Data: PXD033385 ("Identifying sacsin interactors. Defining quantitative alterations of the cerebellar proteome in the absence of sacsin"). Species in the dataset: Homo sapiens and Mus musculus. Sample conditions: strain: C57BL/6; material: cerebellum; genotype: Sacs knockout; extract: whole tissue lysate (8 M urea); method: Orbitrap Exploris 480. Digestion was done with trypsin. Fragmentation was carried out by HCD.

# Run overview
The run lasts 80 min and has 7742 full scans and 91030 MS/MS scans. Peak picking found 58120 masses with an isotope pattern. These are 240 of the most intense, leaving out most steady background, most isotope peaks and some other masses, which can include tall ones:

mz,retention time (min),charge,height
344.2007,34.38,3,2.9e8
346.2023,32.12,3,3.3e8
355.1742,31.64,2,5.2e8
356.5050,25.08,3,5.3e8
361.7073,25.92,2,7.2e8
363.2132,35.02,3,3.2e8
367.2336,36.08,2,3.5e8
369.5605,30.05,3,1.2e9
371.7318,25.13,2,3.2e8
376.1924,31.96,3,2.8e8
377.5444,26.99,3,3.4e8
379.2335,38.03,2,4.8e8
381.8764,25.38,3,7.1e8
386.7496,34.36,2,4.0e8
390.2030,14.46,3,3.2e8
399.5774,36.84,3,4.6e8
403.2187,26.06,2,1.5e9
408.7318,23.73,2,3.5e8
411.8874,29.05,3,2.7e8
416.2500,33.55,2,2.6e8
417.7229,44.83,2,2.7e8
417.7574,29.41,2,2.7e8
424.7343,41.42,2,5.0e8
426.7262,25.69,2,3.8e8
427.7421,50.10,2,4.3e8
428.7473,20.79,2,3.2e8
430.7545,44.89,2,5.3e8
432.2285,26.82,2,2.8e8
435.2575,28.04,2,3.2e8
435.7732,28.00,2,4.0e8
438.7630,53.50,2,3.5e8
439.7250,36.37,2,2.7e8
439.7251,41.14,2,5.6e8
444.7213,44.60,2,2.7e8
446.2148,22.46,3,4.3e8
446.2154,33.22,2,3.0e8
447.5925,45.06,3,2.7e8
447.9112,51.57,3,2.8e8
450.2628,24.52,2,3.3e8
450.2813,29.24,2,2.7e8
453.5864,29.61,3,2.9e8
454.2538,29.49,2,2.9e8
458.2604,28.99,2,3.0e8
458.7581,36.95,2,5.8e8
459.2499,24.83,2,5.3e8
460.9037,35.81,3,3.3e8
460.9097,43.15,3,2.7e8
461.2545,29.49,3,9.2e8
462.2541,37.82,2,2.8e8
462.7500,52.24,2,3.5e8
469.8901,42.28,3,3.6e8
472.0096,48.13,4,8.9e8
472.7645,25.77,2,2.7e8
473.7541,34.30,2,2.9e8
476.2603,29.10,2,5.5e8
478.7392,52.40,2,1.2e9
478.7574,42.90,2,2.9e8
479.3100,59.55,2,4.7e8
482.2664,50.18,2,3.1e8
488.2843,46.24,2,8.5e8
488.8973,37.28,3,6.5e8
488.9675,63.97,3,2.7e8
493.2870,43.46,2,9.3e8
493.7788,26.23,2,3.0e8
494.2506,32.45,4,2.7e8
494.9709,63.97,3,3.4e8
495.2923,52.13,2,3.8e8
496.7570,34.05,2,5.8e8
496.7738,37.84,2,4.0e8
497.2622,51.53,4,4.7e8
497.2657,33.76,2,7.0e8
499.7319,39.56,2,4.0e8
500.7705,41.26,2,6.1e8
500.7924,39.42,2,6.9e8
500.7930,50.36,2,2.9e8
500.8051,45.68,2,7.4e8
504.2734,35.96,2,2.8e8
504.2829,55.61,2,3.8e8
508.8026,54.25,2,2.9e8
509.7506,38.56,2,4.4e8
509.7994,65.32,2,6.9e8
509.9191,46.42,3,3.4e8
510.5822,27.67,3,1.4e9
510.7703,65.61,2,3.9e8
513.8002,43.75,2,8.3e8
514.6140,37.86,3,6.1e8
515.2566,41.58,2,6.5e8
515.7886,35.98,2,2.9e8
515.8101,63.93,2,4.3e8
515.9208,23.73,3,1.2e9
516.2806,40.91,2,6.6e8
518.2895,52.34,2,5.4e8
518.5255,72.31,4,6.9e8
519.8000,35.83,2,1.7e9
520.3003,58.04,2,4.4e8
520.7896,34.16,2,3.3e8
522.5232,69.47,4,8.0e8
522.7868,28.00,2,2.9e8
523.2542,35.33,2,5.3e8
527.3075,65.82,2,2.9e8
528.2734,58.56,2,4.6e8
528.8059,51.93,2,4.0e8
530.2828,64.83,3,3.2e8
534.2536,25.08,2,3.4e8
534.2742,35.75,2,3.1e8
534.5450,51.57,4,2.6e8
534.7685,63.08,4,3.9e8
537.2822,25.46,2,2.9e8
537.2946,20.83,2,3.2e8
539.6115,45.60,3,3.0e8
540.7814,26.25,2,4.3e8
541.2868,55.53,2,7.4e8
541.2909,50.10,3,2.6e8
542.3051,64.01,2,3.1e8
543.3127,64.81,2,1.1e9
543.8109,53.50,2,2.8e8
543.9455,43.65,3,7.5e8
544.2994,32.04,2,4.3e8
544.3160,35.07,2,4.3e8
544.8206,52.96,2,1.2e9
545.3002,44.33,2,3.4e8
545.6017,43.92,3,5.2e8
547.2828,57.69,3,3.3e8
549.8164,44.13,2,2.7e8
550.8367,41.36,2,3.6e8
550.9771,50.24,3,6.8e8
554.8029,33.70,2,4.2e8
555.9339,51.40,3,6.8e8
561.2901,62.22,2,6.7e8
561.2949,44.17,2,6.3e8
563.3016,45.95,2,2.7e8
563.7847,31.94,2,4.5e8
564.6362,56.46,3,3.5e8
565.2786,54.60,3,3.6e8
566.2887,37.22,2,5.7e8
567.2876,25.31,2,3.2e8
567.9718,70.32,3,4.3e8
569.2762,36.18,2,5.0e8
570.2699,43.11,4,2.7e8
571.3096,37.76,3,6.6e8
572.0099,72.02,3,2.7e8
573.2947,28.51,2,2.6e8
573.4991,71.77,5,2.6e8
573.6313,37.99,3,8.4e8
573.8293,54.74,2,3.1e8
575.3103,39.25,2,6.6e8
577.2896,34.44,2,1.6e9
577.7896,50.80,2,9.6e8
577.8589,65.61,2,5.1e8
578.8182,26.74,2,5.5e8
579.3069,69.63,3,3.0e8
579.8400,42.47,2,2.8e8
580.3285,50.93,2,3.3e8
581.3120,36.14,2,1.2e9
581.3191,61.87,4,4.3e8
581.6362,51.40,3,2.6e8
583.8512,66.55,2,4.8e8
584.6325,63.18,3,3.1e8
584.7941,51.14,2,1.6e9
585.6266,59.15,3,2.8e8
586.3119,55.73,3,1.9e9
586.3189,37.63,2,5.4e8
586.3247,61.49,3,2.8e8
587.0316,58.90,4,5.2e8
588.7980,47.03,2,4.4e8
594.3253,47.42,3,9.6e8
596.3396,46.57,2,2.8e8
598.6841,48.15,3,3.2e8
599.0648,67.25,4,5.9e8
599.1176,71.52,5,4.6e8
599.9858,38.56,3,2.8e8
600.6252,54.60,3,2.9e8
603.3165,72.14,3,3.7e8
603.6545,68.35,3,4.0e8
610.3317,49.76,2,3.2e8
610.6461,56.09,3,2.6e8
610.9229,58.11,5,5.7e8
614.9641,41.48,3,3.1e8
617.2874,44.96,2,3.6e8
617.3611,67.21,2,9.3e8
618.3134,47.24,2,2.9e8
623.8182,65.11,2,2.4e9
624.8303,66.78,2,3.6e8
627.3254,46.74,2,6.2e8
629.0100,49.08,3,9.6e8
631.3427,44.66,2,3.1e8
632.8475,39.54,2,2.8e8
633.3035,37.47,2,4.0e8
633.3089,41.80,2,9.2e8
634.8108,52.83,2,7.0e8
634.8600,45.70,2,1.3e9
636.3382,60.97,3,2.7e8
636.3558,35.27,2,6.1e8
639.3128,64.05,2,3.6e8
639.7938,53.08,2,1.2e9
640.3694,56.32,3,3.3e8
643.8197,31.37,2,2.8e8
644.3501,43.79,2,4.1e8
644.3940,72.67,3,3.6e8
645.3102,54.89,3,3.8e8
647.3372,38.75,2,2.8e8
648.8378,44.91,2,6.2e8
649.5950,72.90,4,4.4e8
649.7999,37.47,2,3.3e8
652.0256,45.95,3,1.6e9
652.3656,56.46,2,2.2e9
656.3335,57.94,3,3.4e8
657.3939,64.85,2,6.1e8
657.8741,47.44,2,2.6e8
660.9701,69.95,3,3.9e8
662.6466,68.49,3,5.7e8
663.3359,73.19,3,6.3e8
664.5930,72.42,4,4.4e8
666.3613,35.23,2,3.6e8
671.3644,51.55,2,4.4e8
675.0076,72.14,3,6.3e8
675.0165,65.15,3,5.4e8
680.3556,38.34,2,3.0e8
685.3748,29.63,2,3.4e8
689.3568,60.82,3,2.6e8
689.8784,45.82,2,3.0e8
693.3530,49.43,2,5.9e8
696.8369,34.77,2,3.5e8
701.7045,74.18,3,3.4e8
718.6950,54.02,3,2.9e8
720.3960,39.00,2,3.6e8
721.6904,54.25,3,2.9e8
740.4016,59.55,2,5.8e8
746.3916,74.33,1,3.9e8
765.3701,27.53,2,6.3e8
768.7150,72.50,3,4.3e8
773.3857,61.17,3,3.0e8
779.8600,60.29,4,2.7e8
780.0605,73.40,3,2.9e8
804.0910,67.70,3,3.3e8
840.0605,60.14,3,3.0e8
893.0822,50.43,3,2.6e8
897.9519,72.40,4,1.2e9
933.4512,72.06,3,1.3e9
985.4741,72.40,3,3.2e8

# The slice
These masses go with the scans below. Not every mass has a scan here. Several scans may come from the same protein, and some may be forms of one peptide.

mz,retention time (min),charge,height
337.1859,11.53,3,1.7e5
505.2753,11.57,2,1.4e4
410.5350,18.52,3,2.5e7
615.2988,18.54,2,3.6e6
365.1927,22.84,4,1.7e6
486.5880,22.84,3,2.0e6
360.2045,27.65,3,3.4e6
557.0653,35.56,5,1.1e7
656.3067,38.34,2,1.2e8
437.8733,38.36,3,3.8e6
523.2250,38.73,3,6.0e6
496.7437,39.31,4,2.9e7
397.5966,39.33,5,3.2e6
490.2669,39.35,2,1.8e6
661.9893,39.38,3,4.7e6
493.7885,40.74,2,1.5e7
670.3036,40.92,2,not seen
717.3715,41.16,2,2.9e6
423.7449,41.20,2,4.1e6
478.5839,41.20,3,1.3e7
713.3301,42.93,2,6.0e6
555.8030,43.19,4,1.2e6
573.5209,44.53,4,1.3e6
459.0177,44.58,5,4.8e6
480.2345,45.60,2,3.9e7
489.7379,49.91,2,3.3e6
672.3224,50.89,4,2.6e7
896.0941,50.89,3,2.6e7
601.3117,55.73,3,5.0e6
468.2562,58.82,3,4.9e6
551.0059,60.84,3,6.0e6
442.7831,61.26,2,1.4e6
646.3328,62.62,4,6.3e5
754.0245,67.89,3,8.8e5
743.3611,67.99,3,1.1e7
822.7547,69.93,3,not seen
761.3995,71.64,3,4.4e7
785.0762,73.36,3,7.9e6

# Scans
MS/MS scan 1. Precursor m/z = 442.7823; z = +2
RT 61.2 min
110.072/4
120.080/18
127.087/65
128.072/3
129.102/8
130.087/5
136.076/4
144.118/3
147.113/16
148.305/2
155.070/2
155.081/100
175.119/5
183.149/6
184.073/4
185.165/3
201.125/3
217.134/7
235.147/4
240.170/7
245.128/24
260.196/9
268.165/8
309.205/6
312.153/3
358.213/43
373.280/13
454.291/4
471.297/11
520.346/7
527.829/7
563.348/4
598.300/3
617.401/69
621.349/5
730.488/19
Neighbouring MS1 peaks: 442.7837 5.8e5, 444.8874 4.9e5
Ranking:
1. GPLPFLIK, confident, 99%
From: Exophilin-5 (Exph5, Q0VAV2)
Peak labels: 120.08 F immonium; 127.09 a(2); 129.10 y(1)-H2O; 130.09 y(1)-NH3; 147.11 y(1); 155.08 b(2); 217.13 PF-CO internal; 240.17 a(3); 245.13 PF internal; 260.20 y(2); 268.17 b(3); 309.21 y(5)(2+); 358.21 LPF internal; 373.28 y(3); 471.30 LPFL internal; 520.35 y(4); 617.40 y(5); 730.49 y(6)

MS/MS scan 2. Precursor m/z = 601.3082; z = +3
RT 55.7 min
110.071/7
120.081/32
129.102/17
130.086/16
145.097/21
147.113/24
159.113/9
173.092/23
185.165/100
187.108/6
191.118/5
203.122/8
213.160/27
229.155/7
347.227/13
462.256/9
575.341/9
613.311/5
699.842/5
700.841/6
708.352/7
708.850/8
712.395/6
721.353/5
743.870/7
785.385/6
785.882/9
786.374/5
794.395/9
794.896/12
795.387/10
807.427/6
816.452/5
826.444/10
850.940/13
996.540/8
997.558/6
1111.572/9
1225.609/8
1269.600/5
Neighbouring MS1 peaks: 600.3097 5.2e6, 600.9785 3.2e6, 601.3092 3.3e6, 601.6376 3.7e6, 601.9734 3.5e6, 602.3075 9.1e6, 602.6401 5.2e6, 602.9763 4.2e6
Ranking:
1. TARTSSYKAMEAASSLK, fairly confident, 90%
From: Histone-lysine N-methyltransferase NSD2 (NSD2, O96028, Homo sapiens)
Peak labels: 129.10 y(1)-H2O; 130.09 y(1)-NH3; 145.10 a(2); 147.11 y(1); 173.09 b(2); 347.23 y(3); 850.94 y(16)(2+)

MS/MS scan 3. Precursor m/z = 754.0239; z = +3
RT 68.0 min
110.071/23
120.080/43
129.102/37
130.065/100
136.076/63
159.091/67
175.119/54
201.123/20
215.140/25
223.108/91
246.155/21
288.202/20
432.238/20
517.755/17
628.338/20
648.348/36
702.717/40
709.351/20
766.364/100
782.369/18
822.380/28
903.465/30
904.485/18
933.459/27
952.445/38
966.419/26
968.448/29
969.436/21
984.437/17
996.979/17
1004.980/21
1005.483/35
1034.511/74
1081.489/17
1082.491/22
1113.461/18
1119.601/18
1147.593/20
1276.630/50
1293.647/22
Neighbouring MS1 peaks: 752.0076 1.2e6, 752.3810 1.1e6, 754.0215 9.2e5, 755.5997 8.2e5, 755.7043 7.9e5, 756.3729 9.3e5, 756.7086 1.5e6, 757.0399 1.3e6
Ranking:
1. SYQLRPGTMIEW(+31.99)GNYWAR, fairly confident, 90%
From: Protein NipSnap homolog 2 (Nipsnap2, O55126)
Peak labels: 136.08 Y immonium; 159.09 W immonium; 175.12 y(1); 223.11 a(2); 246.16 y(2); 432.24 y(3); 517.76 b(9)(2+); 648.35 b(5); 709.35 y(5); 766.36 y(6); 903.47 b(8); 984.44 y(7); 996.98 y(16)-NH3(2+); 1005.48 y(16)(2+); 1034.51 b(9); 1113.46 y(8); 1119.60 a(10); 1147.59 b(10); 1276.63 b(11)

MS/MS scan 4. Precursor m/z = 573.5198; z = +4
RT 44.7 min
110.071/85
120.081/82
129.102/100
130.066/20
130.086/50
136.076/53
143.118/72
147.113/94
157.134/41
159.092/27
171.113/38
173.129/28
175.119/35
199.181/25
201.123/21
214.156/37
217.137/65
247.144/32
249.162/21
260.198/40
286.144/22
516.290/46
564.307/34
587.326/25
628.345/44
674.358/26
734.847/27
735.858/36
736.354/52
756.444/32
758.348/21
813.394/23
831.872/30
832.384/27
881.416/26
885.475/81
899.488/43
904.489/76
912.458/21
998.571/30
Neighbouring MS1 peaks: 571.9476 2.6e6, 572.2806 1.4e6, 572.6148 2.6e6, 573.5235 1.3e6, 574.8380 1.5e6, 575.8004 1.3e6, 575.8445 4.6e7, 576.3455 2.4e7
Ranking:
1. GLDMLVFAHDHVGHGQSEGER, fairly confident, 90%
From: Monoglyceride lipase (Mgll, O35678)
Peak labels: 110.07 H immonium; 120.08 F immonium; 143.12 a(2); 171.11 b(2); 175.12 y(1); 286.14 b(3); 758.35 y(14)(2+); 831.87 y(15)(2+); 881.42 y(16)(2+)

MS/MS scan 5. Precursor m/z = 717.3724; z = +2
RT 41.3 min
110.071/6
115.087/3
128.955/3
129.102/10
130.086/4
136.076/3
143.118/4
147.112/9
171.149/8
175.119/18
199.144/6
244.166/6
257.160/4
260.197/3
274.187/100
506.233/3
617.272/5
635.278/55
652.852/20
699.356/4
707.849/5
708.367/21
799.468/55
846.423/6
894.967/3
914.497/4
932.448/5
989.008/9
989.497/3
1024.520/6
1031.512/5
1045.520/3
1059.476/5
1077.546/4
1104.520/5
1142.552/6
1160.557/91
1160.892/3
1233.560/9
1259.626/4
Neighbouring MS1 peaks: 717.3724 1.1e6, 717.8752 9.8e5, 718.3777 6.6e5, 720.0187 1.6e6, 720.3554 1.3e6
Ranking:
1. EARYDPSLLDVR, confident, 99%
From: Carbonic anhydrase-related protein (Ca8, P28651)
Peak labels: 136.08 Y immonium; 175.12 y(1); 257.16 y(2)-NH3; 274.19 y(2); 506.23 ARYD internal; 617.27 b(5)-H2O; 635.28 b(5); 652.85 y(11)(2+); 708.37 precursor-H2O(2+); 799.47 y(7); 914.50 y(8); 932.45 b(8); 1142.55 b(10)-H2O; 1160.56 b(10); 1259.63 b(11)

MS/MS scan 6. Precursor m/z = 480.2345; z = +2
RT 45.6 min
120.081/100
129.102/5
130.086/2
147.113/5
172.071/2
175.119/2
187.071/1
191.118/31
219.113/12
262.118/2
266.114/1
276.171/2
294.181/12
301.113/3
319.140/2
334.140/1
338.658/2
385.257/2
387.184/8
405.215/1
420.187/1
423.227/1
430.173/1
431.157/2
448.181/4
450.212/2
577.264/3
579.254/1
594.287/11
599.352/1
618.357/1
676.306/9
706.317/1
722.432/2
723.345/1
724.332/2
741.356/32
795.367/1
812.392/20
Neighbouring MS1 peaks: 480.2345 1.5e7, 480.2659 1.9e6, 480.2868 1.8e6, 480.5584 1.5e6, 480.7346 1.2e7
Ranking:
1. FAFNGEFK, confident, 99%
From: Inorganic pyrophosphatase 2, mitochondrial (Ppa2, Q91VM9)
Peak labels: 120.08 F immonium; 129.10 y(1)-H2O; 130.09 y(1)-NH3; 147.11 y(1); 172.07 NG internal; 187.07 GE internal; 191.12 a(2); 219.11 b(2); 262.12 FN internal; 276.17 y(2)-H2O; 294.18 y(2); 301.11 NGE internal; 319.14 FNG internal; 334.14 GEF internal; 405.22 y(3)-H2O; 423.23 y(3); 448.18 FNGE internal; 577.26 y(5)-NH3; 594.29 y(5); 723.35 y(6)-H2O; 724.33 y(6)-NH3; 741.36 y(6); 795.37 y(7)-NH3; 812.39 y(7)

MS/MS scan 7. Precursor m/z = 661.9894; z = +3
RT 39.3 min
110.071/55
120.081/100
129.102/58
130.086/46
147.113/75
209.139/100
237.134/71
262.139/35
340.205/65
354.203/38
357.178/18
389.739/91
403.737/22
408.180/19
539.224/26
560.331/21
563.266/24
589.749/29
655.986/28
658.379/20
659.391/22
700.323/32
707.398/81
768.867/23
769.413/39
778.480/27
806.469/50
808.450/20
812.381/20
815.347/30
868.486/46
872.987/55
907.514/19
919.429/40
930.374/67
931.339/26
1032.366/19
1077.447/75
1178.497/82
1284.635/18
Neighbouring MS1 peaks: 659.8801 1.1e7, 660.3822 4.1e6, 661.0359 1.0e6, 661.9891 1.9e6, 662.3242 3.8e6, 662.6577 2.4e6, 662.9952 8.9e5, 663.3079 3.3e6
Ranking:
1. KRGFAFVTFDDHDSVDK, confident, 99%
From: Heterogeneous nuclear ribonucleoprotein A1 (Hnrnpa1, P49312) (or a close relative)
Peak labels: 110.07 H immonium; 120.08 F immonium; 129.10 y(1)-H2O; 130.09 y(1)-NH3; 147.11 y(1); 262.14 y(2); 354.20 b(6)(2+); 403.74 b(7)(2+); 408.18 y(7)(2+); 539.22 y(9)(2+); 560.33 b(5); 563.27 y(5); 589.75 y(10)(2+); 655.99 precursor-H2O(3+); 700.32 y(6); 707.40 b(6); 768.87 b(13)(2+); 806.47 b(7); 812.38 b(14)(2+); 815.35 y(7); 907.51 b(8); 919.43 b(16)(2+); 930.37 y(8); 1077.45 y(9); 1178.50 y(10); 1284.64 b(11)

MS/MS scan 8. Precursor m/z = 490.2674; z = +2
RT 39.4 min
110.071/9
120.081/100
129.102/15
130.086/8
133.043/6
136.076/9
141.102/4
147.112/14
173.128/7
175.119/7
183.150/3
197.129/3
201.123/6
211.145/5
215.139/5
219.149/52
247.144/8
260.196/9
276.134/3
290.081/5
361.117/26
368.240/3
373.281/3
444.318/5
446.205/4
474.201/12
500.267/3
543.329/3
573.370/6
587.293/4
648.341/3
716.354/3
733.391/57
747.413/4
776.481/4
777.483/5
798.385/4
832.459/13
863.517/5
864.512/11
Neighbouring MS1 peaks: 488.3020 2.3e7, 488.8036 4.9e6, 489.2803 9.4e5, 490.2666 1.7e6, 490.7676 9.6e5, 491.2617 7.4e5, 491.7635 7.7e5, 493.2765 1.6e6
Ranking:
1. FVC(+57.02)EAILK, confident, 99%
From: Tyrosine-protein phosphatase non-receptor type 4 (Ptpn4, Q9WU22)
Peak labels: 120.08 F immonium; 129.10 y(1)-H2O; 130.09 y(1)-NH3; 133.04 C(cam) immonium; 147.11 y(1); 219.15 a(2); 247.14 b(2); 260.20 y(2); 290.08 C(+57.02)E internal; 361.12 C(+57.02)EA internal; 373.28 y(3); 444.32 y(4); 474.20 C(+57.02)EAI internal; 733.39 y(6); 832.46 y(7)

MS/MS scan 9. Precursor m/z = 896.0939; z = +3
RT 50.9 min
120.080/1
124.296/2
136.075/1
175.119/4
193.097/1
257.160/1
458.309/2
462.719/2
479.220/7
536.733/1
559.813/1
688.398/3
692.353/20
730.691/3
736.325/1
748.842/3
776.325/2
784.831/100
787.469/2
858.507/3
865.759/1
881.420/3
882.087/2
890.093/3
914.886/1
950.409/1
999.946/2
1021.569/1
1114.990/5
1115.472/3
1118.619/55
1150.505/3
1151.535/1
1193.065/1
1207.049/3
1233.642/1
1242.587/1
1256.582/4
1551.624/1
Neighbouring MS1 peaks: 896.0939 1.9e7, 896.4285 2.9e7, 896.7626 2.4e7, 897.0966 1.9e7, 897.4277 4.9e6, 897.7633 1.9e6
Ranking:
1. GYFEDRRPSANC(+57.02)DPYAVTEAIVR, confident, 99%
From: Glutamine synthetase (Glul, P15105)
Peak labels: 120.08 F immonium; 136.08 Y immonium; 175.12 y(1); 193.10 a(2); 257.16 y(2)-NH3; 458.31 y(4); 462.72 b(7)(2+); 559.81 y(10)(2+); 688.40 y(6); 776.33 b(13)-NH3(2+); 784.83 b(13)(2+); 787.47 y(7); 858.51 y(8); 890.09 precursor-H2O(3+); 914.89 b(15)(2+); 950.41 b(16)(2+); 999.95 b(17)(2+); 1021.57 y(9); 1114.99 b(19)(2+); 1118.62 y(10); 1150.51 b(20)(2+); 1207.05 b(21)(2+); 1233.64 y(11); 1256.58 b(22)(2+); 1551.62 b(13)-NH3

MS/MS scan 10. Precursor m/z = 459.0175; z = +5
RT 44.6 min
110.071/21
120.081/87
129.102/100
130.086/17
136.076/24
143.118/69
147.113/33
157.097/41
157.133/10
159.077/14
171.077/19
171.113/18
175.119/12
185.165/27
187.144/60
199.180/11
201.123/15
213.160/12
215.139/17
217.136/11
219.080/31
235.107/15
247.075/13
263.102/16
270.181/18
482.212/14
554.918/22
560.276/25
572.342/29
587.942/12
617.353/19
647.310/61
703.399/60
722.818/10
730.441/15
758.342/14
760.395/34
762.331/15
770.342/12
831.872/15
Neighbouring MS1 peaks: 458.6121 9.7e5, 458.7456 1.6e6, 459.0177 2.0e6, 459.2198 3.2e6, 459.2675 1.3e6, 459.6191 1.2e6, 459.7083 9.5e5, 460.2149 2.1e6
The same neutral mass as scan 4, at another charge and at about the same time. Shared peaks include scan 4's b(2), y(1), y(14)(2+) and y(15)(2+).
Ranking:
1. GLDMLVFAHDHVGHGQSEGER, fairly confident, 90%
From: Monoglyceride lipase (Mgll, O35678)
Peak labels: 110.07 H immonium; 120.08 F immonium; 143.12 a(2); 171.11 b(2); 175.12 y(1); 482.21 y(13)(3+); 554.92 y(15)(3+); 587.94 y(16)(3+); 722.82 y(13)(2+); 758.34 y(14)(2+); 762.33 y(7); 831.87 y(15)(2+)

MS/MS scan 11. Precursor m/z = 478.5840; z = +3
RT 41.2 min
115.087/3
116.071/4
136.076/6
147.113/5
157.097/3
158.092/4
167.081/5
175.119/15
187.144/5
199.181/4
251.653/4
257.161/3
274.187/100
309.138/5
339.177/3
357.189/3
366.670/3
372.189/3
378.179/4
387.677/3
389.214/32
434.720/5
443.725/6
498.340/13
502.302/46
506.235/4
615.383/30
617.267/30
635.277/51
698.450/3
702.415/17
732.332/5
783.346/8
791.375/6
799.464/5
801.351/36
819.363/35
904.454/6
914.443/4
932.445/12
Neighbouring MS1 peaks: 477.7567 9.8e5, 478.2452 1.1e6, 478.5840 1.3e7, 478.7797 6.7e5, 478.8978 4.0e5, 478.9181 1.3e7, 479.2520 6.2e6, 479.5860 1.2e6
Same neutral mass as scan 5, at another charge and at about the same time. Recurring here: that scan's b(5), b(8), y(1), y(2) and y(7).
Ranking:
1. EARYDPSLLDVR, confident, 99%
From: Carbonic anhydrase-related protein (Ca8, P28651)
Peak labels: 136.08 Y immonium; 158.09 y(1)-NH3; 175.12 y(1); 251.65 y(4)(2+); 257.16 y(2)-NH3; 274.19 y(2); 309.14 b(5)-H2O(2+); 339.18 b(3)-H2O; 357.19 b(3); 366.67 b(6)(2+); 372.19 y(3)-NH3; 389.21 y(3); 502.30 y(4); 506.24 ARYD internal; 615.38 y(5); 617.27 b(5)-H2O; 635.28 b(5); 702.42 y(6); 732.33 b(6); 799.46 y(7); 801.35 b(7)-H2O; 819.36 b(7); 904.45 a(8); 914.44 b(8)-H2O; 932.45 b(8)

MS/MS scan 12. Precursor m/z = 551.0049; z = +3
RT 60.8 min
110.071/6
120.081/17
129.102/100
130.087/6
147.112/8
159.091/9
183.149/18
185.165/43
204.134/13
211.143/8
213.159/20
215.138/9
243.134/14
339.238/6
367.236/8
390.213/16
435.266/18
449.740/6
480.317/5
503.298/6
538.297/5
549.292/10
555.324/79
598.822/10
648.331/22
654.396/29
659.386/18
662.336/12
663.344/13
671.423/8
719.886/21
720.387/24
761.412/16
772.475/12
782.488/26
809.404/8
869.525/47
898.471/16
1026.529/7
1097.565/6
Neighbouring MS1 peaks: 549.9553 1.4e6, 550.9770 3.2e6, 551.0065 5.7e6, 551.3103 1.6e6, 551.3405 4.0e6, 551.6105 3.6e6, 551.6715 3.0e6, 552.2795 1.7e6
Ranking:
1. RGLIDVKPLGVIWGK, confident, 99%
From: Ubiquitin-like domain-containing CTD phosphatase 1 (Ublcp1, Q8BGR9)
Peak labels: 129.10 y(1)-H2O; 130.09 y(1)-NH3; 147.11 y(1); 159.09 W immonium; 183.15 PL-CO internal; 185.17 VI-CO internal; 204.13 y(2); 211.14 PL internal; 213.16 VI internal; 339.24 KPL internal; 367.24 PLGV internal; 390.21 y(3); 435.27 y(8)(2+); 480.32 PLGVI internal; 503.30 y(4); 538.30 b(5)-NH3; 555.32 b(5); 654.40 b(6); 659.39 y(6); 772.48 y(7); 782.49 b(7); 869.53 y(8)

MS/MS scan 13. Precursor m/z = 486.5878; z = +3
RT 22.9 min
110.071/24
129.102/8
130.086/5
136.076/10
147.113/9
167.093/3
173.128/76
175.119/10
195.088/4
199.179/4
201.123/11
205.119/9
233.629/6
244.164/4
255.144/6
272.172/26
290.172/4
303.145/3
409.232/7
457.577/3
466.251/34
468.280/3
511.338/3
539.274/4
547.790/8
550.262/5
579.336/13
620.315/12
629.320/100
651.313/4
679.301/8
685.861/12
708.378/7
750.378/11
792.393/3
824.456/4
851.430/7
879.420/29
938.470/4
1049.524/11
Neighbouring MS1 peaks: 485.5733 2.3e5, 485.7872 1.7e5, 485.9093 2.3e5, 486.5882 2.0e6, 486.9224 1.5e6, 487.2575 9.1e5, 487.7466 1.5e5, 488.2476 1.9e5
Ranking:
1. SLYRTEELGHPR, confident, 99%
From: Inorganic pyrophosphatase 2, mitochondrial (Ppa2, Q91VM9)
Peak labels: 110.07 H immonium; 136.08 Y immonium; 167.09 GH-CO internal; 173.13 a(2); 175.12 y(1); 195.09 GH internal; 201.12 b(2); 205.12 y(3)(2+); 233.63 y(4)(2+); 255.14 y(2)-NH3; 272.17 y(2); 290.17 y(5)(2+); 409.23 y(3); 457.58 y(11)(3+); 466.25 y(4); 539.27 y(9)-NH3(2+); 547.79 y(9)(2+); 550.26 YRTE internal; 579.34 y(5); 620.32 y(10)-H2O(2+); 629.32 y(10)(2+); 685.86 y(11)(2+); 708.38 y(6); 750.38 b(6); 851.43 a(7); 879.42 b(7); 938.47 y(8); 1049.52 b(9)

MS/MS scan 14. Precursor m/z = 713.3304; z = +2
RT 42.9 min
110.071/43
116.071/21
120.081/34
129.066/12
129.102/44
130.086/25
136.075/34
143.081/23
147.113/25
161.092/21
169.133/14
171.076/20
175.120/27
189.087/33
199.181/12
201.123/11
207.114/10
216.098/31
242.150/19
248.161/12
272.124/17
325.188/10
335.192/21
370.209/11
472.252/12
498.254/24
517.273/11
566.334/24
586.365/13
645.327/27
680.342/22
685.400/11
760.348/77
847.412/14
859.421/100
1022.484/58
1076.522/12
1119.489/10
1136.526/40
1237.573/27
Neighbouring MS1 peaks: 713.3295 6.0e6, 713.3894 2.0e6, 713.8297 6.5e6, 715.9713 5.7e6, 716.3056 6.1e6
Ranking:
1. STTNYVDFYSTK, confident, 99%
From: Plakophilin-4 (Pkp4, Q68FH0)
Peak labels: 120.08 F immonium; 129.10 y(1)-H2O; 130.09 y(1)-NH3; 136.08 Y immonium; 147.11 y(1); 161.09 a(2); 171.08 b(2)-H2O; 189.09 b(2); 216.10 TN internal; 248.16 y(2); 272.12 b(3)-H2O; 335.19 y(3); 498.25 y(4); 645.33 y(5); 760.35 y(6); 859.42 y(7); 1022.48 y(8); 1119.49 y(9)-NH3; 1136.53 y(9); 1237.57 y(10)

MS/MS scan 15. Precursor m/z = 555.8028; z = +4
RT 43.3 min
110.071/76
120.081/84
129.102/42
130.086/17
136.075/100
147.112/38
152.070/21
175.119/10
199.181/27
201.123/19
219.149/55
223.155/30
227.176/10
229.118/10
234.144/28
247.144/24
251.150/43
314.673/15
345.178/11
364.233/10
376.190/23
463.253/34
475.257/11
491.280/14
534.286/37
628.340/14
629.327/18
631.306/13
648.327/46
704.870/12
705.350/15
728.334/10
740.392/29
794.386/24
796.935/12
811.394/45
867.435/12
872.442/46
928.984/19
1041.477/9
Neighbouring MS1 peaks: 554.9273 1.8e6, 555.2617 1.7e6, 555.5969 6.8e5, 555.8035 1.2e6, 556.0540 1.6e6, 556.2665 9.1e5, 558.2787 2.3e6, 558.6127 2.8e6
Ranking:
1. HLIIGVSSDRGLCGAIHSSVAK, fairly confident, 90%
From: ATP synthase F(1) complex subunit gamma, mitochondrial (Atp5f1c, Q91VR2)
Peak labels: 110.07 H immonium; 129.10 y(1)-H2O; 130.09 y(1)-NH3; 147.11 y(1); 199.18 LI-CO internal; 201.12 y(2)-NH3; 223.16 a(2); 227.18 LI internal; 251.15 b(2); 314.67 y(6)(2+); 345.18 SSVA internal; 364.23 b(3); 491.28 y(5); 534.29 y(11)-H2O(2+); 628.34 y(6); 704.87 b(14)(2+); 740.39 b(15)(2+); 796.94 b(16)(2+); 872.44 y(18)(2+); 928.98 y(19)(2+)

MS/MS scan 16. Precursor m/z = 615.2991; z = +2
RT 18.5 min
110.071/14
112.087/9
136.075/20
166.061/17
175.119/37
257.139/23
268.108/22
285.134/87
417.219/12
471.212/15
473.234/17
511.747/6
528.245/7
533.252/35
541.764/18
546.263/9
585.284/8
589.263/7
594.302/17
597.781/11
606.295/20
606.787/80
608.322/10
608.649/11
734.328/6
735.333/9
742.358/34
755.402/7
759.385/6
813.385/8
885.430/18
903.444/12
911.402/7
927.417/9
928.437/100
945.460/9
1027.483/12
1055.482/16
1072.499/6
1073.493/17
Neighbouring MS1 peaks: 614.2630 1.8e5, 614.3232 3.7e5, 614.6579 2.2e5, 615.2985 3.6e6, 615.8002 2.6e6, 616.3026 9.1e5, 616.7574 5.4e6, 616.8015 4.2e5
Ranking:
1. FHWGRENQR, confident, 99%
From: Carbonic anhydrase-related protein (Ca8, P28651)
Peak labels: 110.07 H immonium; 112.09 R-NH3 immonium; 175.12 y(1); 257.14 a(2); 285.13 b(2); 417.22 y(3); 471.21 b(3); 473.23 y(7)(2+); 533.25 y(8)-NH3(2+); 541.76 y(8)(2+); 546.26 y(4); 606.30 precursor-H2O(2+); 606.79 precursor-NH3(2+); 742.36 y(6)-NH3; 759.39 y(6); 813.39 b(6); 927.42 b(7); 928.44 y(7)-NH3; 945.46 y(7); 1027.48 a(8); 1055.48 b(8)

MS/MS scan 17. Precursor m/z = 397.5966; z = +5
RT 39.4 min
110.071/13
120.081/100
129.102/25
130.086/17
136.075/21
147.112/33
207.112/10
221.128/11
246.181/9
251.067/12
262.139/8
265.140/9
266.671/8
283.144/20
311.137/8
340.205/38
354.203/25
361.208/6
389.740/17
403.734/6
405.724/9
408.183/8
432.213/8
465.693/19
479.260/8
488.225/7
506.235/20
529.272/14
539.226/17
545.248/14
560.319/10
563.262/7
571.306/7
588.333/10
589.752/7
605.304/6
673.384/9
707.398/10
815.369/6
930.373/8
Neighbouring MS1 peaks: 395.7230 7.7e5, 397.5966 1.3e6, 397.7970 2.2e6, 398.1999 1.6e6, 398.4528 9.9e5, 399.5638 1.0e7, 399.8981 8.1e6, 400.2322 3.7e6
Same neutral mass as scan 7, in a different charge state and at about the same time. Shared peaks include scan 7's b(7)(2+), y(1), y(2), y(5), y(7)(2+), y(8), y(9)(2+) and y(10)(2+).
Ranking:
1. KRGFAFVTFDDHDSVDK, confident, 99%
From: Heterogeneous nuclear ribonucleoprotein A1 (Hnrnpa1, P49312) (or a close relative)
Peak labels: 110.07 H immonium; 120.08 F immonium; 129.10 y(1)-H2O; 130.09 y(1)-NH3; 147.11 y(1); 262.14 y(2); 354.20 b(6)(2+); 361.21 y(3); 403.73 b(7)(2+); 408.18 y(7)(2+); 465.69 y(8)(2+); 539.23 y(9)(2+); 545.25 y(5)-H2O; 563.26 y(5); 589.75 y(10)(2+); 707.40 b(6); 930.37 y(8)

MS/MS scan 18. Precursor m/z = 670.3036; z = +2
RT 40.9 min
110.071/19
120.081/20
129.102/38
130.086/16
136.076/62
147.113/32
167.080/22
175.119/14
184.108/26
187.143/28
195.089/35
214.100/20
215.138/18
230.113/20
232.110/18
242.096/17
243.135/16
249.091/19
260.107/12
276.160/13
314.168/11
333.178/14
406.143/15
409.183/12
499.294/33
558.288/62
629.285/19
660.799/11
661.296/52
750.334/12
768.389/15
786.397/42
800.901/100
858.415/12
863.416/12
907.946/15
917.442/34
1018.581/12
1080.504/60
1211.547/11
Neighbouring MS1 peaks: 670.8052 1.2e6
Ranking:
1. QMYMS(+27.99)LPQGEK, fairly confident, 90%
From: Glutamine synthetase (Glul, P15105)
Peak labels: 129.10 y(1)-H2O; 130.09 y(1)-NH3; 136.08 Y immonium; 147.11 y(1); 232.11 a(2); 242.10 b(2)-H2O; 260.11 b(2); 333.18 y(3); 406.14 b(3)-NH3; 558.29 y(5); 661.30 precursor-H2O(2+); 768.39 y(7)-H2O; 786.40 y(7); 917.44 y(8); 1080.50 y(9); 1211.55 y(10)

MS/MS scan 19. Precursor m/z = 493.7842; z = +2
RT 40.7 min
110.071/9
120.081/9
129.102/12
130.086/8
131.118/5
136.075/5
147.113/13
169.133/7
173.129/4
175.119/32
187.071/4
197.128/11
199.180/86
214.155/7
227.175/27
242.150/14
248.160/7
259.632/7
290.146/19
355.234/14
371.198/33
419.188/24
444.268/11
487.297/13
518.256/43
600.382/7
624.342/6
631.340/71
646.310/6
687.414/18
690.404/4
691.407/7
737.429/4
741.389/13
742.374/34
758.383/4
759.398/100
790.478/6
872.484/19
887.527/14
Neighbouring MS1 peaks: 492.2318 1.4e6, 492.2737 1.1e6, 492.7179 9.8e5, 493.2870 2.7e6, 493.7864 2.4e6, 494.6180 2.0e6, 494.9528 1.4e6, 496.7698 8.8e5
Ranking:
1. EGISIAQIR, fairly confident, 90%
From: Transcription termination factor 2, mitochondrial (Mterf2, Q8BKY8)
Peak labels: 175.12 y(1); 187.07 b(2); 487.30 y(4); 600.38 y(5); 687.41 y(6)
Likely interfering peptide: LLQLVEDR [z=2] - 227.18 b(2); 290.15 y(2); 355.23 b(3); 419.19 y(3); 518.26 y(4); 631.34 y(5); 759.40 y(6); 872.48 y(7)

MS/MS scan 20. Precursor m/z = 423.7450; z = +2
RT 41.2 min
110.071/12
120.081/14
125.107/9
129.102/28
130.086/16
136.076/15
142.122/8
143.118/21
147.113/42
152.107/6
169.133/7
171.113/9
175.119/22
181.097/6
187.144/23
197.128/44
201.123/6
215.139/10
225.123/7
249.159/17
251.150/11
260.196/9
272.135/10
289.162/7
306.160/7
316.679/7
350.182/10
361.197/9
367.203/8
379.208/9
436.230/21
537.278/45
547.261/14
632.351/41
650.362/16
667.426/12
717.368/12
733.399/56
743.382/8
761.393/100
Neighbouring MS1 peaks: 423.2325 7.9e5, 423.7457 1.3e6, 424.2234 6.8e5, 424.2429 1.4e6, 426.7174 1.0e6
Ranking:
1. LT(-18.01)LTFNR, leaning, 70%
2. other, doubtful, 30%
From: ATP synthase F(1) complex subunit gamma, mitochondrial (Atp5f1c, Q91VR2), if the peptide is right
Peak labels: 120.08 F immonium; 169.13 a(2); 175.12 y(1); 187.14 LT-CO internal; 197.13 b(2); 215.14 LT internal; 272.14 y(2)-NH3; 289.16 y(2); 316.68 y(5)-H2O(2+); 367.20 y(6)(2+); 436.23 y(3); 537.28 y(4); 632.35 y(5)-H2O; 650.36 y(5); 733.40 y(6)

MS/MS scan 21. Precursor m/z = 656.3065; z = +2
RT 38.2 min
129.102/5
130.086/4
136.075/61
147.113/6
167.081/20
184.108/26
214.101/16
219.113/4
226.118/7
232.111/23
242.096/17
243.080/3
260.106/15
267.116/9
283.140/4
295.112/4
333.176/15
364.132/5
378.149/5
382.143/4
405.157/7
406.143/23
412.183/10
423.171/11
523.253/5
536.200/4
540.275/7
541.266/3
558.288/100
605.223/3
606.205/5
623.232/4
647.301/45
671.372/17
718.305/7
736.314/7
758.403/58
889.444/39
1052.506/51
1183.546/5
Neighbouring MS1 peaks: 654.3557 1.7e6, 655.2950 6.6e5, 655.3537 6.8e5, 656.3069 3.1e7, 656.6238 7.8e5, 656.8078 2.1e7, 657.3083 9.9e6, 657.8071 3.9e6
Against scan 18, this peptide measures about 27.99 Da lighter. The peaks in common include scan 18's b(2), y(1), y(3) and y(5). Moved by the same mass: that scan's y(7) to 758.40, y(8) to 889.44, y(9) to 1052.51, y(10) to 1183.55.
Ranking:
1. QMYMSLPQGEK, confident, 99%
From: Glutamine synthetase (Glul, P15105)
Peak labels: 129.10 y(1)-H2O; 130.09 y(1)-NH3; 136.08 Y immonium; 147.11 y(1); 226.12 PQ internal; 232.11 a(2); 242.10 b(2)-H2O; 243.08 b(2)-NH3; 260.11 b(2); 267.12 MY-CO internal; 283.14 PQG internal; 295.11 MY internal; 333.18 y(3); 364.13 YMS-H2O internal; 382.14 YMS internal; 405.16 b(3)-H2O; 406.14 b(3)-NH3; 412.18 PQGE internal; 423.17 b(3); 536.20 b(4)-H2O; 540.28 y(5)-H2O; 541.27 y(5)-NH3; 558.29 y(5); 623.23 b(5)-H2O; 647.30 precursor-H2O(2+); 671.37 y(6); 736.31 b(6)-H2O; 758.40 y(7); 889.44 y(8); 1052.51 y(9); 1183.55 y(10)

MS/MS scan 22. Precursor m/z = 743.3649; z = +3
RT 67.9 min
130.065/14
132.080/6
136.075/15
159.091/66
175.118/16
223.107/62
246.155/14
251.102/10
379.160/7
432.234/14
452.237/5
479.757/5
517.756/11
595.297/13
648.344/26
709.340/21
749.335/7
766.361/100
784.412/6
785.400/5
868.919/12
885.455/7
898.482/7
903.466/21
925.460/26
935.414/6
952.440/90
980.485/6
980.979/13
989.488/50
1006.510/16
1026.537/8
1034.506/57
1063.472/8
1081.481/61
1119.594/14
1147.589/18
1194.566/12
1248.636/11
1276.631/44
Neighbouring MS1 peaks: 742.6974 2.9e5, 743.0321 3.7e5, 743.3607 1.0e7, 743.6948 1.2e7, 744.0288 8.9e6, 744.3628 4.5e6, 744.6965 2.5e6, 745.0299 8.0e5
Against scan 3, the neutral mass is about 31.98 Da lighter. The peaks in common include scan 3's b(9)(2+), b(10), b(11), y(1), y(2), y(3), y(5) and y(6). Shifted by that mass, divided by the ion's charge: that scan's y(7) to 952.44, y(8) to 1081.48, y(16)(2+) to 989.49.
Ranking:
1. SYQLRPGTMIEWGNYWAR, fairly confident, 90%
From: Protein NipSnap homolog 2 (Nipsnap2, O55126)
Peak labels: 136.08 Y immonium; 159.09 W immonium; 175.12 y(1); 223.11 a(2); 246.16 y(2); 251.10 b(2); 379.16 b(3); 432.23 y(3); 452.24 b(8)(2+); 517.76 b(9)(2+); 595.30 y(4); 648.34 b(5); 709.34 y(5); 749.34 y(6)-NH3; 766.36 y(6); 784.41 b(7)-H2O; 868.92 y(14)(2+); 885.46 b(8)-H2O; 903.47 b(8); 925.46 y(15)(2+); 935.41 y(7)-NH3; 952.44 y(7); 980.49 y(16)-H2O(2+); 980.98 y(16)-NH3(2+); 989.49 y(16)(2+); 1006.51 a(9); 1034.51 b(9); 1063.47 y(8)-H2O; 1081.48 y(8); 1119.59 a(10); 1147.59 b(10); 1194.57 y(9); 1248.64 a(11); 1276.63 b(11)

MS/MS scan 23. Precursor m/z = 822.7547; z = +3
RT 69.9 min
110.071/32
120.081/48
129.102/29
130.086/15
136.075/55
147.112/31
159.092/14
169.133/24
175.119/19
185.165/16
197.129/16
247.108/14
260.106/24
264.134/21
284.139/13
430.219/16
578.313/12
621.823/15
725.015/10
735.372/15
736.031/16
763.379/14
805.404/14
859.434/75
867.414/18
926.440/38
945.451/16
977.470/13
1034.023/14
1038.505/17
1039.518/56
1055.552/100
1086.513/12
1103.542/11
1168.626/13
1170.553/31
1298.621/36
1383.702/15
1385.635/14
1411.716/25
Ranking:
1. YTQRVDYIMQLPVPMDAALNK, fairly confident, 90%
From: Ubiquitin carboxyl-terminal hydrolase 5 (Usp5, P56399)
Peak labels: 129.10 y(1)-H2O; 130.09 y(1)-NH3; 136.08 Y immonium; 147.11 y(1); 169.13 PV-CO internal; 197.13 PV internal; 247.11 b(2)-H2O; 260.11 MQ internal; 430.22 y(8)(2+); 735.37 a(6); 763.38 b(6); 859.43 y(8); 926.44 b(7); 1038.51 b(18)-NH3(2+); 1039.52 b(8); 1055.55 y(10); 1103.54 b(19)(2+); 1168.63 y(11); 1170.55 b(9); 1298.62 b(10); 1383.70 a(11); 1411.72 b(11)

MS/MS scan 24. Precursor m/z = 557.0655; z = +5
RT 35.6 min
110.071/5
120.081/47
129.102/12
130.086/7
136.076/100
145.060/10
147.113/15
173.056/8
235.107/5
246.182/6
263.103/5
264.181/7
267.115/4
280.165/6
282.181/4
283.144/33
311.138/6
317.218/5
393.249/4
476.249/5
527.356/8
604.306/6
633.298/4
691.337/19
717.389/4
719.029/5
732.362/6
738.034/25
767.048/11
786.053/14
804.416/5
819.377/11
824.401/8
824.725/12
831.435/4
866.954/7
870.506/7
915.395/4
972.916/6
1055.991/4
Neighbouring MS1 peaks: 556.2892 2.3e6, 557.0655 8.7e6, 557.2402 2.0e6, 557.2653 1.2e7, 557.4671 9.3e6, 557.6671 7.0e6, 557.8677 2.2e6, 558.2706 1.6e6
Ranking:
1. YFDGSGGNNHAVEHYRETGYPLAVK, confident, 99%
From: Ubiquitin carboxyl-terminal hydrolase 5 (Usp5, P56399)
Peak labels: 110.07 H immonium; 120.08 F immonium; 129.10 y(1)-H2O; 130.09 y(1)-NH3; 136.08 Y immonium; 145.06 GS internal; 147.11 y(1); 173.06 DG internal; 235.11 FD-CO internal; 246.18 y(2); 263.10 FD internal; 264.18 y(5)(2+); 282.18 PLA internal; 283.14 a(2); 311.14 b(2); 317.22 y(3); 527.36 y(5); 717.39 y(12)(2+); 719.03 y(19)(3+); 738.03 y(20)(3+); 767.05 y(21)(3+); 786.05 y(22)(3+); 824.40 y(23)(3+); 831.44 y(14)(2+); 866.95 y(15)(2+)

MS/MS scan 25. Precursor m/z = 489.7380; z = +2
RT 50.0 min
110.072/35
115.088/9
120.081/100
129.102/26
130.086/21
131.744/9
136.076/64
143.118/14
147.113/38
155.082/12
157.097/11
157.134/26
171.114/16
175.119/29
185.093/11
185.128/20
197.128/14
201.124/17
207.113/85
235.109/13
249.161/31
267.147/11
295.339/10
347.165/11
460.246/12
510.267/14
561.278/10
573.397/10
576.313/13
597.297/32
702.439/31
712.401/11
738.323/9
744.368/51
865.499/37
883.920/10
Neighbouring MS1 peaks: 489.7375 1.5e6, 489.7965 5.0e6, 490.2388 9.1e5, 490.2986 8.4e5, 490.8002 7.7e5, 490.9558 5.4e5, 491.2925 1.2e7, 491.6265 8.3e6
Ranking:
1. SFFSSTFR, confident, 98%
From: Exophilin-5 (Exph5, Q0VAV2)
Peak labels: 120.08 F immonium; 175.12 y(1); 207.11 a(2); 235.11 b(2); 510.27 y(4); 597.30 y(5); 744.37 y(6)

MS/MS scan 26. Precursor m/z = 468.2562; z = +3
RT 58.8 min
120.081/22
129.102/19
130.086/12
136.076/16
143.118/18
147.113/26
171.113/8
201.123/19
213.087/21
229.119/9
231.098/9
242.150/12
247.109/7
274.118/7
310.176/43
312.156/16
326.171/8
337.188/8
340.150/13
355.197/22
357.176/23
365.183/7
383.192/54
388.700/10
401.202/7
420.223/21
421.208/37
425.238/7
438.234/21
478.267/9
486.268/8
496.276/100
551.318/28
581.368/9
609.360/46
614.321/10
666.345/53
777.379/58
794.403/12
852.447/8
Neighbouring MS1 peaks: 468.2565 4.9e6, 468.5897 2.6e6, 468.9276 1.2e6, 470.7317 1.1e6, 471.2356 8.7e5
Ranking:
1. AVT(-18.01)EILQDIQYK, leaning, 65%
2. AVTE(-18.01)ILQDIQYK, doubtful, 25%
From: Carbonic anhydrase-related protein (Ca8, P28651)
Peak labels (best match): 129.10 y(1)-H2O; 130.09 y(1)-NH3; 136.08 Y immonium; 143.12 a(2); 147.11 y(1); 171.11 b(2); 201.12 DI-CO internal; 213.09 T(-18.01)E internal; 229.12 DI internal; 242.15 LQ internal; 310.18 y(2); 312.16 VT(-18.01)E internal; 326.17 T(-18.01)EI internal; 355.20 a(4); 357.18 LQD internal; 365.18 b(4)-H2O; 383.19 b(4); 388.70 y(6)-H2O(2+); 420.22 y(3)-H2O; 421.21 y(3)-NH3; 425.24 VT(-18.01)EI internal; 438.23 y(3); 478.27 b(5)-H2O; 496.28 b(5); 551.32 y(4); 581.37 a(6); 609.36 b(6); 666.35 y(5); 777.38 y(6)-NH3; 794.40 y(6); 852.45 b(8)

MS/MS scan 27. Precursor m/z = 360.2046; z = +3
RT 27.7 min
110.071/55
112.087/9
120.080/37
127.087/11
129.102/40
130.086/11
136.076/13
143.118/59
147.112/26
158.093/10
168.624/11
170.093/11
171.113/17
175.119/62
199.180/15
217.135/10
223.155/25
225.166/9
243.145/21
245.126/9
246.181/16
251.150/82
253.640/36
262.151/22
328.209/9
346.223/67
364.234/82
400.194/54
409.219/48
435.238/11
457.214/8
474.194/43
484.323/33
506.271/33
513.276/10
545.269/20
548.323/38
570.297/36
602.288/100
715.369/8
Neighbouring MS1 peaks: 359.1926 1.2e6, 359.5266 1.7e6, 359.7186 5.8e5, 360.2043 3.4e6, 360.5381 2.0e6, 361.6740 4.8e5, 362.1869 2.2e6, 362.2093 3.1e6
Ranking:
1. HLIIGVS(-18.01)SDR, tentative, 60%
2. HLLIGVS(-18.01)SDR, doubtful, 10%
3. HLLIGVSS(-18.01)DR, doubtful, 10%
4. HLLIGVSSD(-18.01)R, doubtful, 10%
From: ATP synthase F(1) complex subunit gamma, mitochondrial (Atp5f1c, Q91VR2)
Peak labels (best match): 110.07 H immonium; 112.09 R-NH3 immonium; 143.12 IG-CO internal; 158.09 y(1)-NH3; 171.11 IG internal; 175.12 y(1); 223.16 a(2); 251.15 b(2); 346.22 b(3)-H2O; 364.23 b(3); 545.27 y(5); 602.29 y(6); 715.37 y(7)

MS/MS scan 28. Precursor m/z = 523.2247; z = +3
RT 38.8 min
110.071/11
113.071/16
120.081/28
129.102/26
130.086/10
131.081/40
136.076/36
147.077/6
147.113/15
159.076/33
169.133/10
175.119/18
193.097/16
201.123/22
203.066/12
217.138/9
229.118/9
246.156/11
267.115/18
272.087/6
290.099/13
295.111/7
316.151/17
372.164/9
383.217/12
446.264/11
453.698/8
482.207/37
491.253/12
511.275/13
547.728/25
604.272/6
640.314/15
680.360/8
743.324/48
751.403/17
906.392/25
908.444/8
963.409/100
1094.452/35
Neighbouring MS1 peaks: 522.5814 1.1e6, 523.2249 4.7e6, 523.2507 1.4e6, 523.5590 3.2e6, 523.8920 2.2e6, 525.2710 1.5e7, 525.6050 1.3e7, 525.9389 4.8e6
Ranking:
1. ASSDLMGYCEQHAR, confident, 99%
From: Guanine nucleotide-binding protein G(I)/G(S)/G(O) subunit gamma-7 (Gng7, Q61016)
Peak labels: 110.07 H immonium; 131.08 a(2); 136.08 Y immonium; 159.08 b(2); 175.12 y(1); 201.12 DL-CO internal; 203.07 SD internal; 229.12 DL internal; 246.16 y(2); 272.09 SSD-H2O internal; 290.10 SSD internal; 316.15 SDL internal; 372.16 y(6)(2+); 383.22 y(3); 453.70 y(7)(2+); 482.21 y(8)(2+); 511.28 y(4); 547.73 y(9)(2+); 604.27 y(10)(2+); 640.31 y(5); 743.32 y(6); 906.39 y(7); 963.41 y(8); 1094.45 y(9)

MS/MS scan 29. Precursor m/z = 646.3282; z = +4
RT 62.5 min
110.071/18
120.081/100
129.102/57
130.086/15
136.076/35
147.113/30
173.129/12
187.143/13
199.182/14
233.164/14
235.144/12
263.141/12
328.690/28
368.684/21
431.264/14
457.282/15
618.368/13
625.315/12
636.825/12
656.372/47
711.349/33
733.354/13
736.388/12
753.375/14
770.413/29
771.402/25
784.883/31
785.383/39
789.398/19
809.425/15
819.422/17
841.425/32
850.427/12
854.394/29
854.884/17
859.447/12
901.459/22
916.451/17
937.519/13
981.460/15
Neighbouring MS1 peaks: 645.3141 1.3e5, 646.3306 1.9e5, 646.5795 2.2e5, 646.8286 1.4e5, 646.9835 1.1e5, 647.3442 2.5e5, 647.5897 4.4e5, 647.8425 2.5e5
Ranking:
1. KNTIM(+15.99)FDDIGRNFLMNPQNGLK, fairly confident, 90%
From: Ubiquitin-like domain-containing CTD phosphatase 1 (Ublcp1, Q8BGR9)
Peak labels: 120.08 F immonium; 129.10 y(1)-H2O; 130.09 y(1)-NH3; 147.11 y(1); 328.69 y(6)(2+); 431.26 y(4); 457.28 b(4); 656.37 y(6); 711.35 b(12)(2+); 736.39 y(13)-NH3(2+); 770.41 y(7); 784.88 b(13)(2+); 785.38 b(13)(2+) 13C; 841.43 b(14)(2+); 850.43 y(15)-NH3(2+); 901.46 y(8); 916.45 y(16)(2+)

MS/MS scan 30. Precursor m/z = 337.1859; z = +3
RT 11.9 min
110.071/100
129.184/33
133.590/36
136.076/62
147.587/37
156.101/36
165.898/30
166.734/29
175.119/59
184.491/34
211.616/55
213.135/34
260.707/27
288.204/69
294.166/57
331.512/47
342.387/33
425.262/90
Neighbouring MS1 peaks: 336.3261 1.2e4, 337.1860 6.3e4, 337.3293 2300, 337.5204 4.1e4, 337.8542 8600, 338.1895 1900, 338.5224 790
Ranking:
1. RHQYHIR, fairly confident, 95%
From: Glutamine synthetase (Glul, P15105)
Peak labels: 110.07 H immonium; 136.08 Y immonium; 147.59 b(2)(2+); 175.12 y(1); 211.62 b(3)(2+); 213.14 y(3)(2+); 288.20 y(2); 294.17 b(2); 331.51 precursor-NH3(3+); 425.26 y(3)

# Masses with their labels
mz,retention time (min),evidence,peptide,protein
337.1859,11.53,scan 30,RHQYHIR,Glul
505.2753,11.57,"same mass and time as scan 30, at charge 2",RHQYHIR,Glul
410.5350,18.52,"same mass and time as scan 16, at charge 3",FHWGRENQR,Ca8
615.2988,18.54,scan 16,FHWGRENQR,Ca8
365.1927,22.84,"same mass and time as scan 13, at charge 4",SLYRTEELGHPR,Ppa2
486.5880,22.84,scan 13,SLYRTEELGHPR,Ppa2
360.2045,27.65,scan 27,HLIIGVS(-18.01)SDR (site uncertain),Atp5f1c
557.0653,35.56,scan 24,YFDGSGGNNHAVEHYRETGYPLAVK,Usp5
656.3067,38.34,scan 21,QMYMSLPQGEK,Glul
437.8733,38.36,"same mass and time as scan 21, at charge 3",QMYMSLPQGEK,Glul
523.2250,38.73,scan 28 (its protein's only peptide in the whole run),ASSDLMGYCEQHAR,Gng7 (rests on one peptide)
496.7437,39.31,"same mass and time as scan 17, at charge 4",KRGFAFVTFDDHDSVDK,Hnrnpa1 (or a close relative)
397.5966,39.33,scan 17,KRGFAFVTFDDHDSVDK,Hnrnpa1 (or a close relative)
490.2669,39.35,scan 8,FVC(+57.02)EAILK,Ptpn4
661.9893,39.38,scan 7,KRGFAFVTFDDHDSVDK,Hnrnpa1 (or a close relative)
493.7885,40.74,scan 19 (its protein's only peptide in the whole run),EGISIAQIR,Mterf2 (rests on one peptide)
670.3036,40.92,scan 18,QMYMS(+27.99)LPQGEK,Glul
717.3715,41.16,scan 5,EARYDPSLLDVR,Ca8
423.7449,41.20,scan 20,LT(-18.01)LTFNR (uncertain),"Atp5f1c, if the peptide is right"
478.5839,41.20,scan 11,EARYDPSLLDVR,Ca8
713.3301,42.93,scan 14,STTNYVDFYSTK,Pkp4
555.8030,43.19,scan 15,HLIIGVSSDRGLCGAIHSSVAK,Atp5f1c
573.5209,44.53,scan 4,GLDMLVFAHDHVGHGQSEGER,Mgll
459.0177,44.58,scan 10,GLDMLVFAHDHVGHGQSEGER,Mgll
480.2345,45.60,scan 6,FAFNGEFK,Ppa2
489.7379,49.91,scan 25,SFFSSTFR,Exph5
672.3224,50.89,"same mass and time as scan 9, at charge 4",GYFEDRRPSANC(+57.02)DPYAVTEAIVR,Glul
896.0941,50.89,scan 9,GYFEDRRPSANC(+57.02)DPYAVTEAIVR,Glul
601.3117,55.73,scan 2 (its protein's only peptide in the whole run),TARTSSYKAMEAASSLK,NSD2 (rests on one peptide)
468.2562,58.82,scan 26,AVT(-18.01)EILQDIQYK (site uncertain),Ca8
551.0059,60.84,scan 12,RGLIDVKPLGVIWGK,Ublcp1
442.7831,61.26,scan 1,GPLPFLIK,Exph5
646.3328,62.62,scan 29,KNTIM(+15.99)FDDIGRNFLMNPQNGLK,Ublcp1
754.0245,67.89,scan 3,SYQLRPGTMIEW(+31.99)GNYWAR,Nipsnap2
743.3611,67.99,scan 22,SYQLRPGTMIEWGNYWAR,Nipsnap2
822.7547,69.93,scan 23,YTQRVDYIMQLPVPMDAALNK,Usp5
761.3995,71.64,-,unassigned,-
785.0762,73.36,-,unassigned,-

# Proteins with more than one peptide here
- Scans 1 and 25: 2 peptides of Exophilin-5 (Exph5, Q0VAV2). These scans cover residues 455-462 and 1106-1113 of its 1960 residues.
- Scans 5, 11, 16 and 26: 3 peptides of Carbonic anhydrase-related protein (Ca8, P28651). These scans cover residues 59-70, 118-126 and 182-193 of its 291 residues.
- Scans 6 and 13: 2 peptides of Inorganic pyrophosphatase 2, mitochondrial (Ppa2, Q91VM9). These scans cover residues 28-39 and 247-254 of its 330 residues.
- Scans 9, 18, 21 and 30: 3 peptides of Glutamine synthetase (Glul, P15105). These scans cover residues 15-25, 280-286 and 335-357 of its 373 residues.
- Scans 12 and 29: 2 peptides of Ubiquitin-like domain-containing CTD phosphatase 1 (Ublcp1, Q8BGR9). These scans cover residues 224-238 and 246-267 of its 318 residues.
- Scans 15 and 27: 2 peptides of ATP synthase F(1) complex subunit gamma, mitochondrial (Atp5f1c, Q91VR2). These scans cover residues 91-112 of its 298 residues. Scan 20 may belong here too.
- Scans 23 and 24: 2 peptides of Ubiquitin carboxyl-terminal hydrolase 5 (Usp5, P56399). These scans cover residues 223-247 and 479-499 of its 858 residues.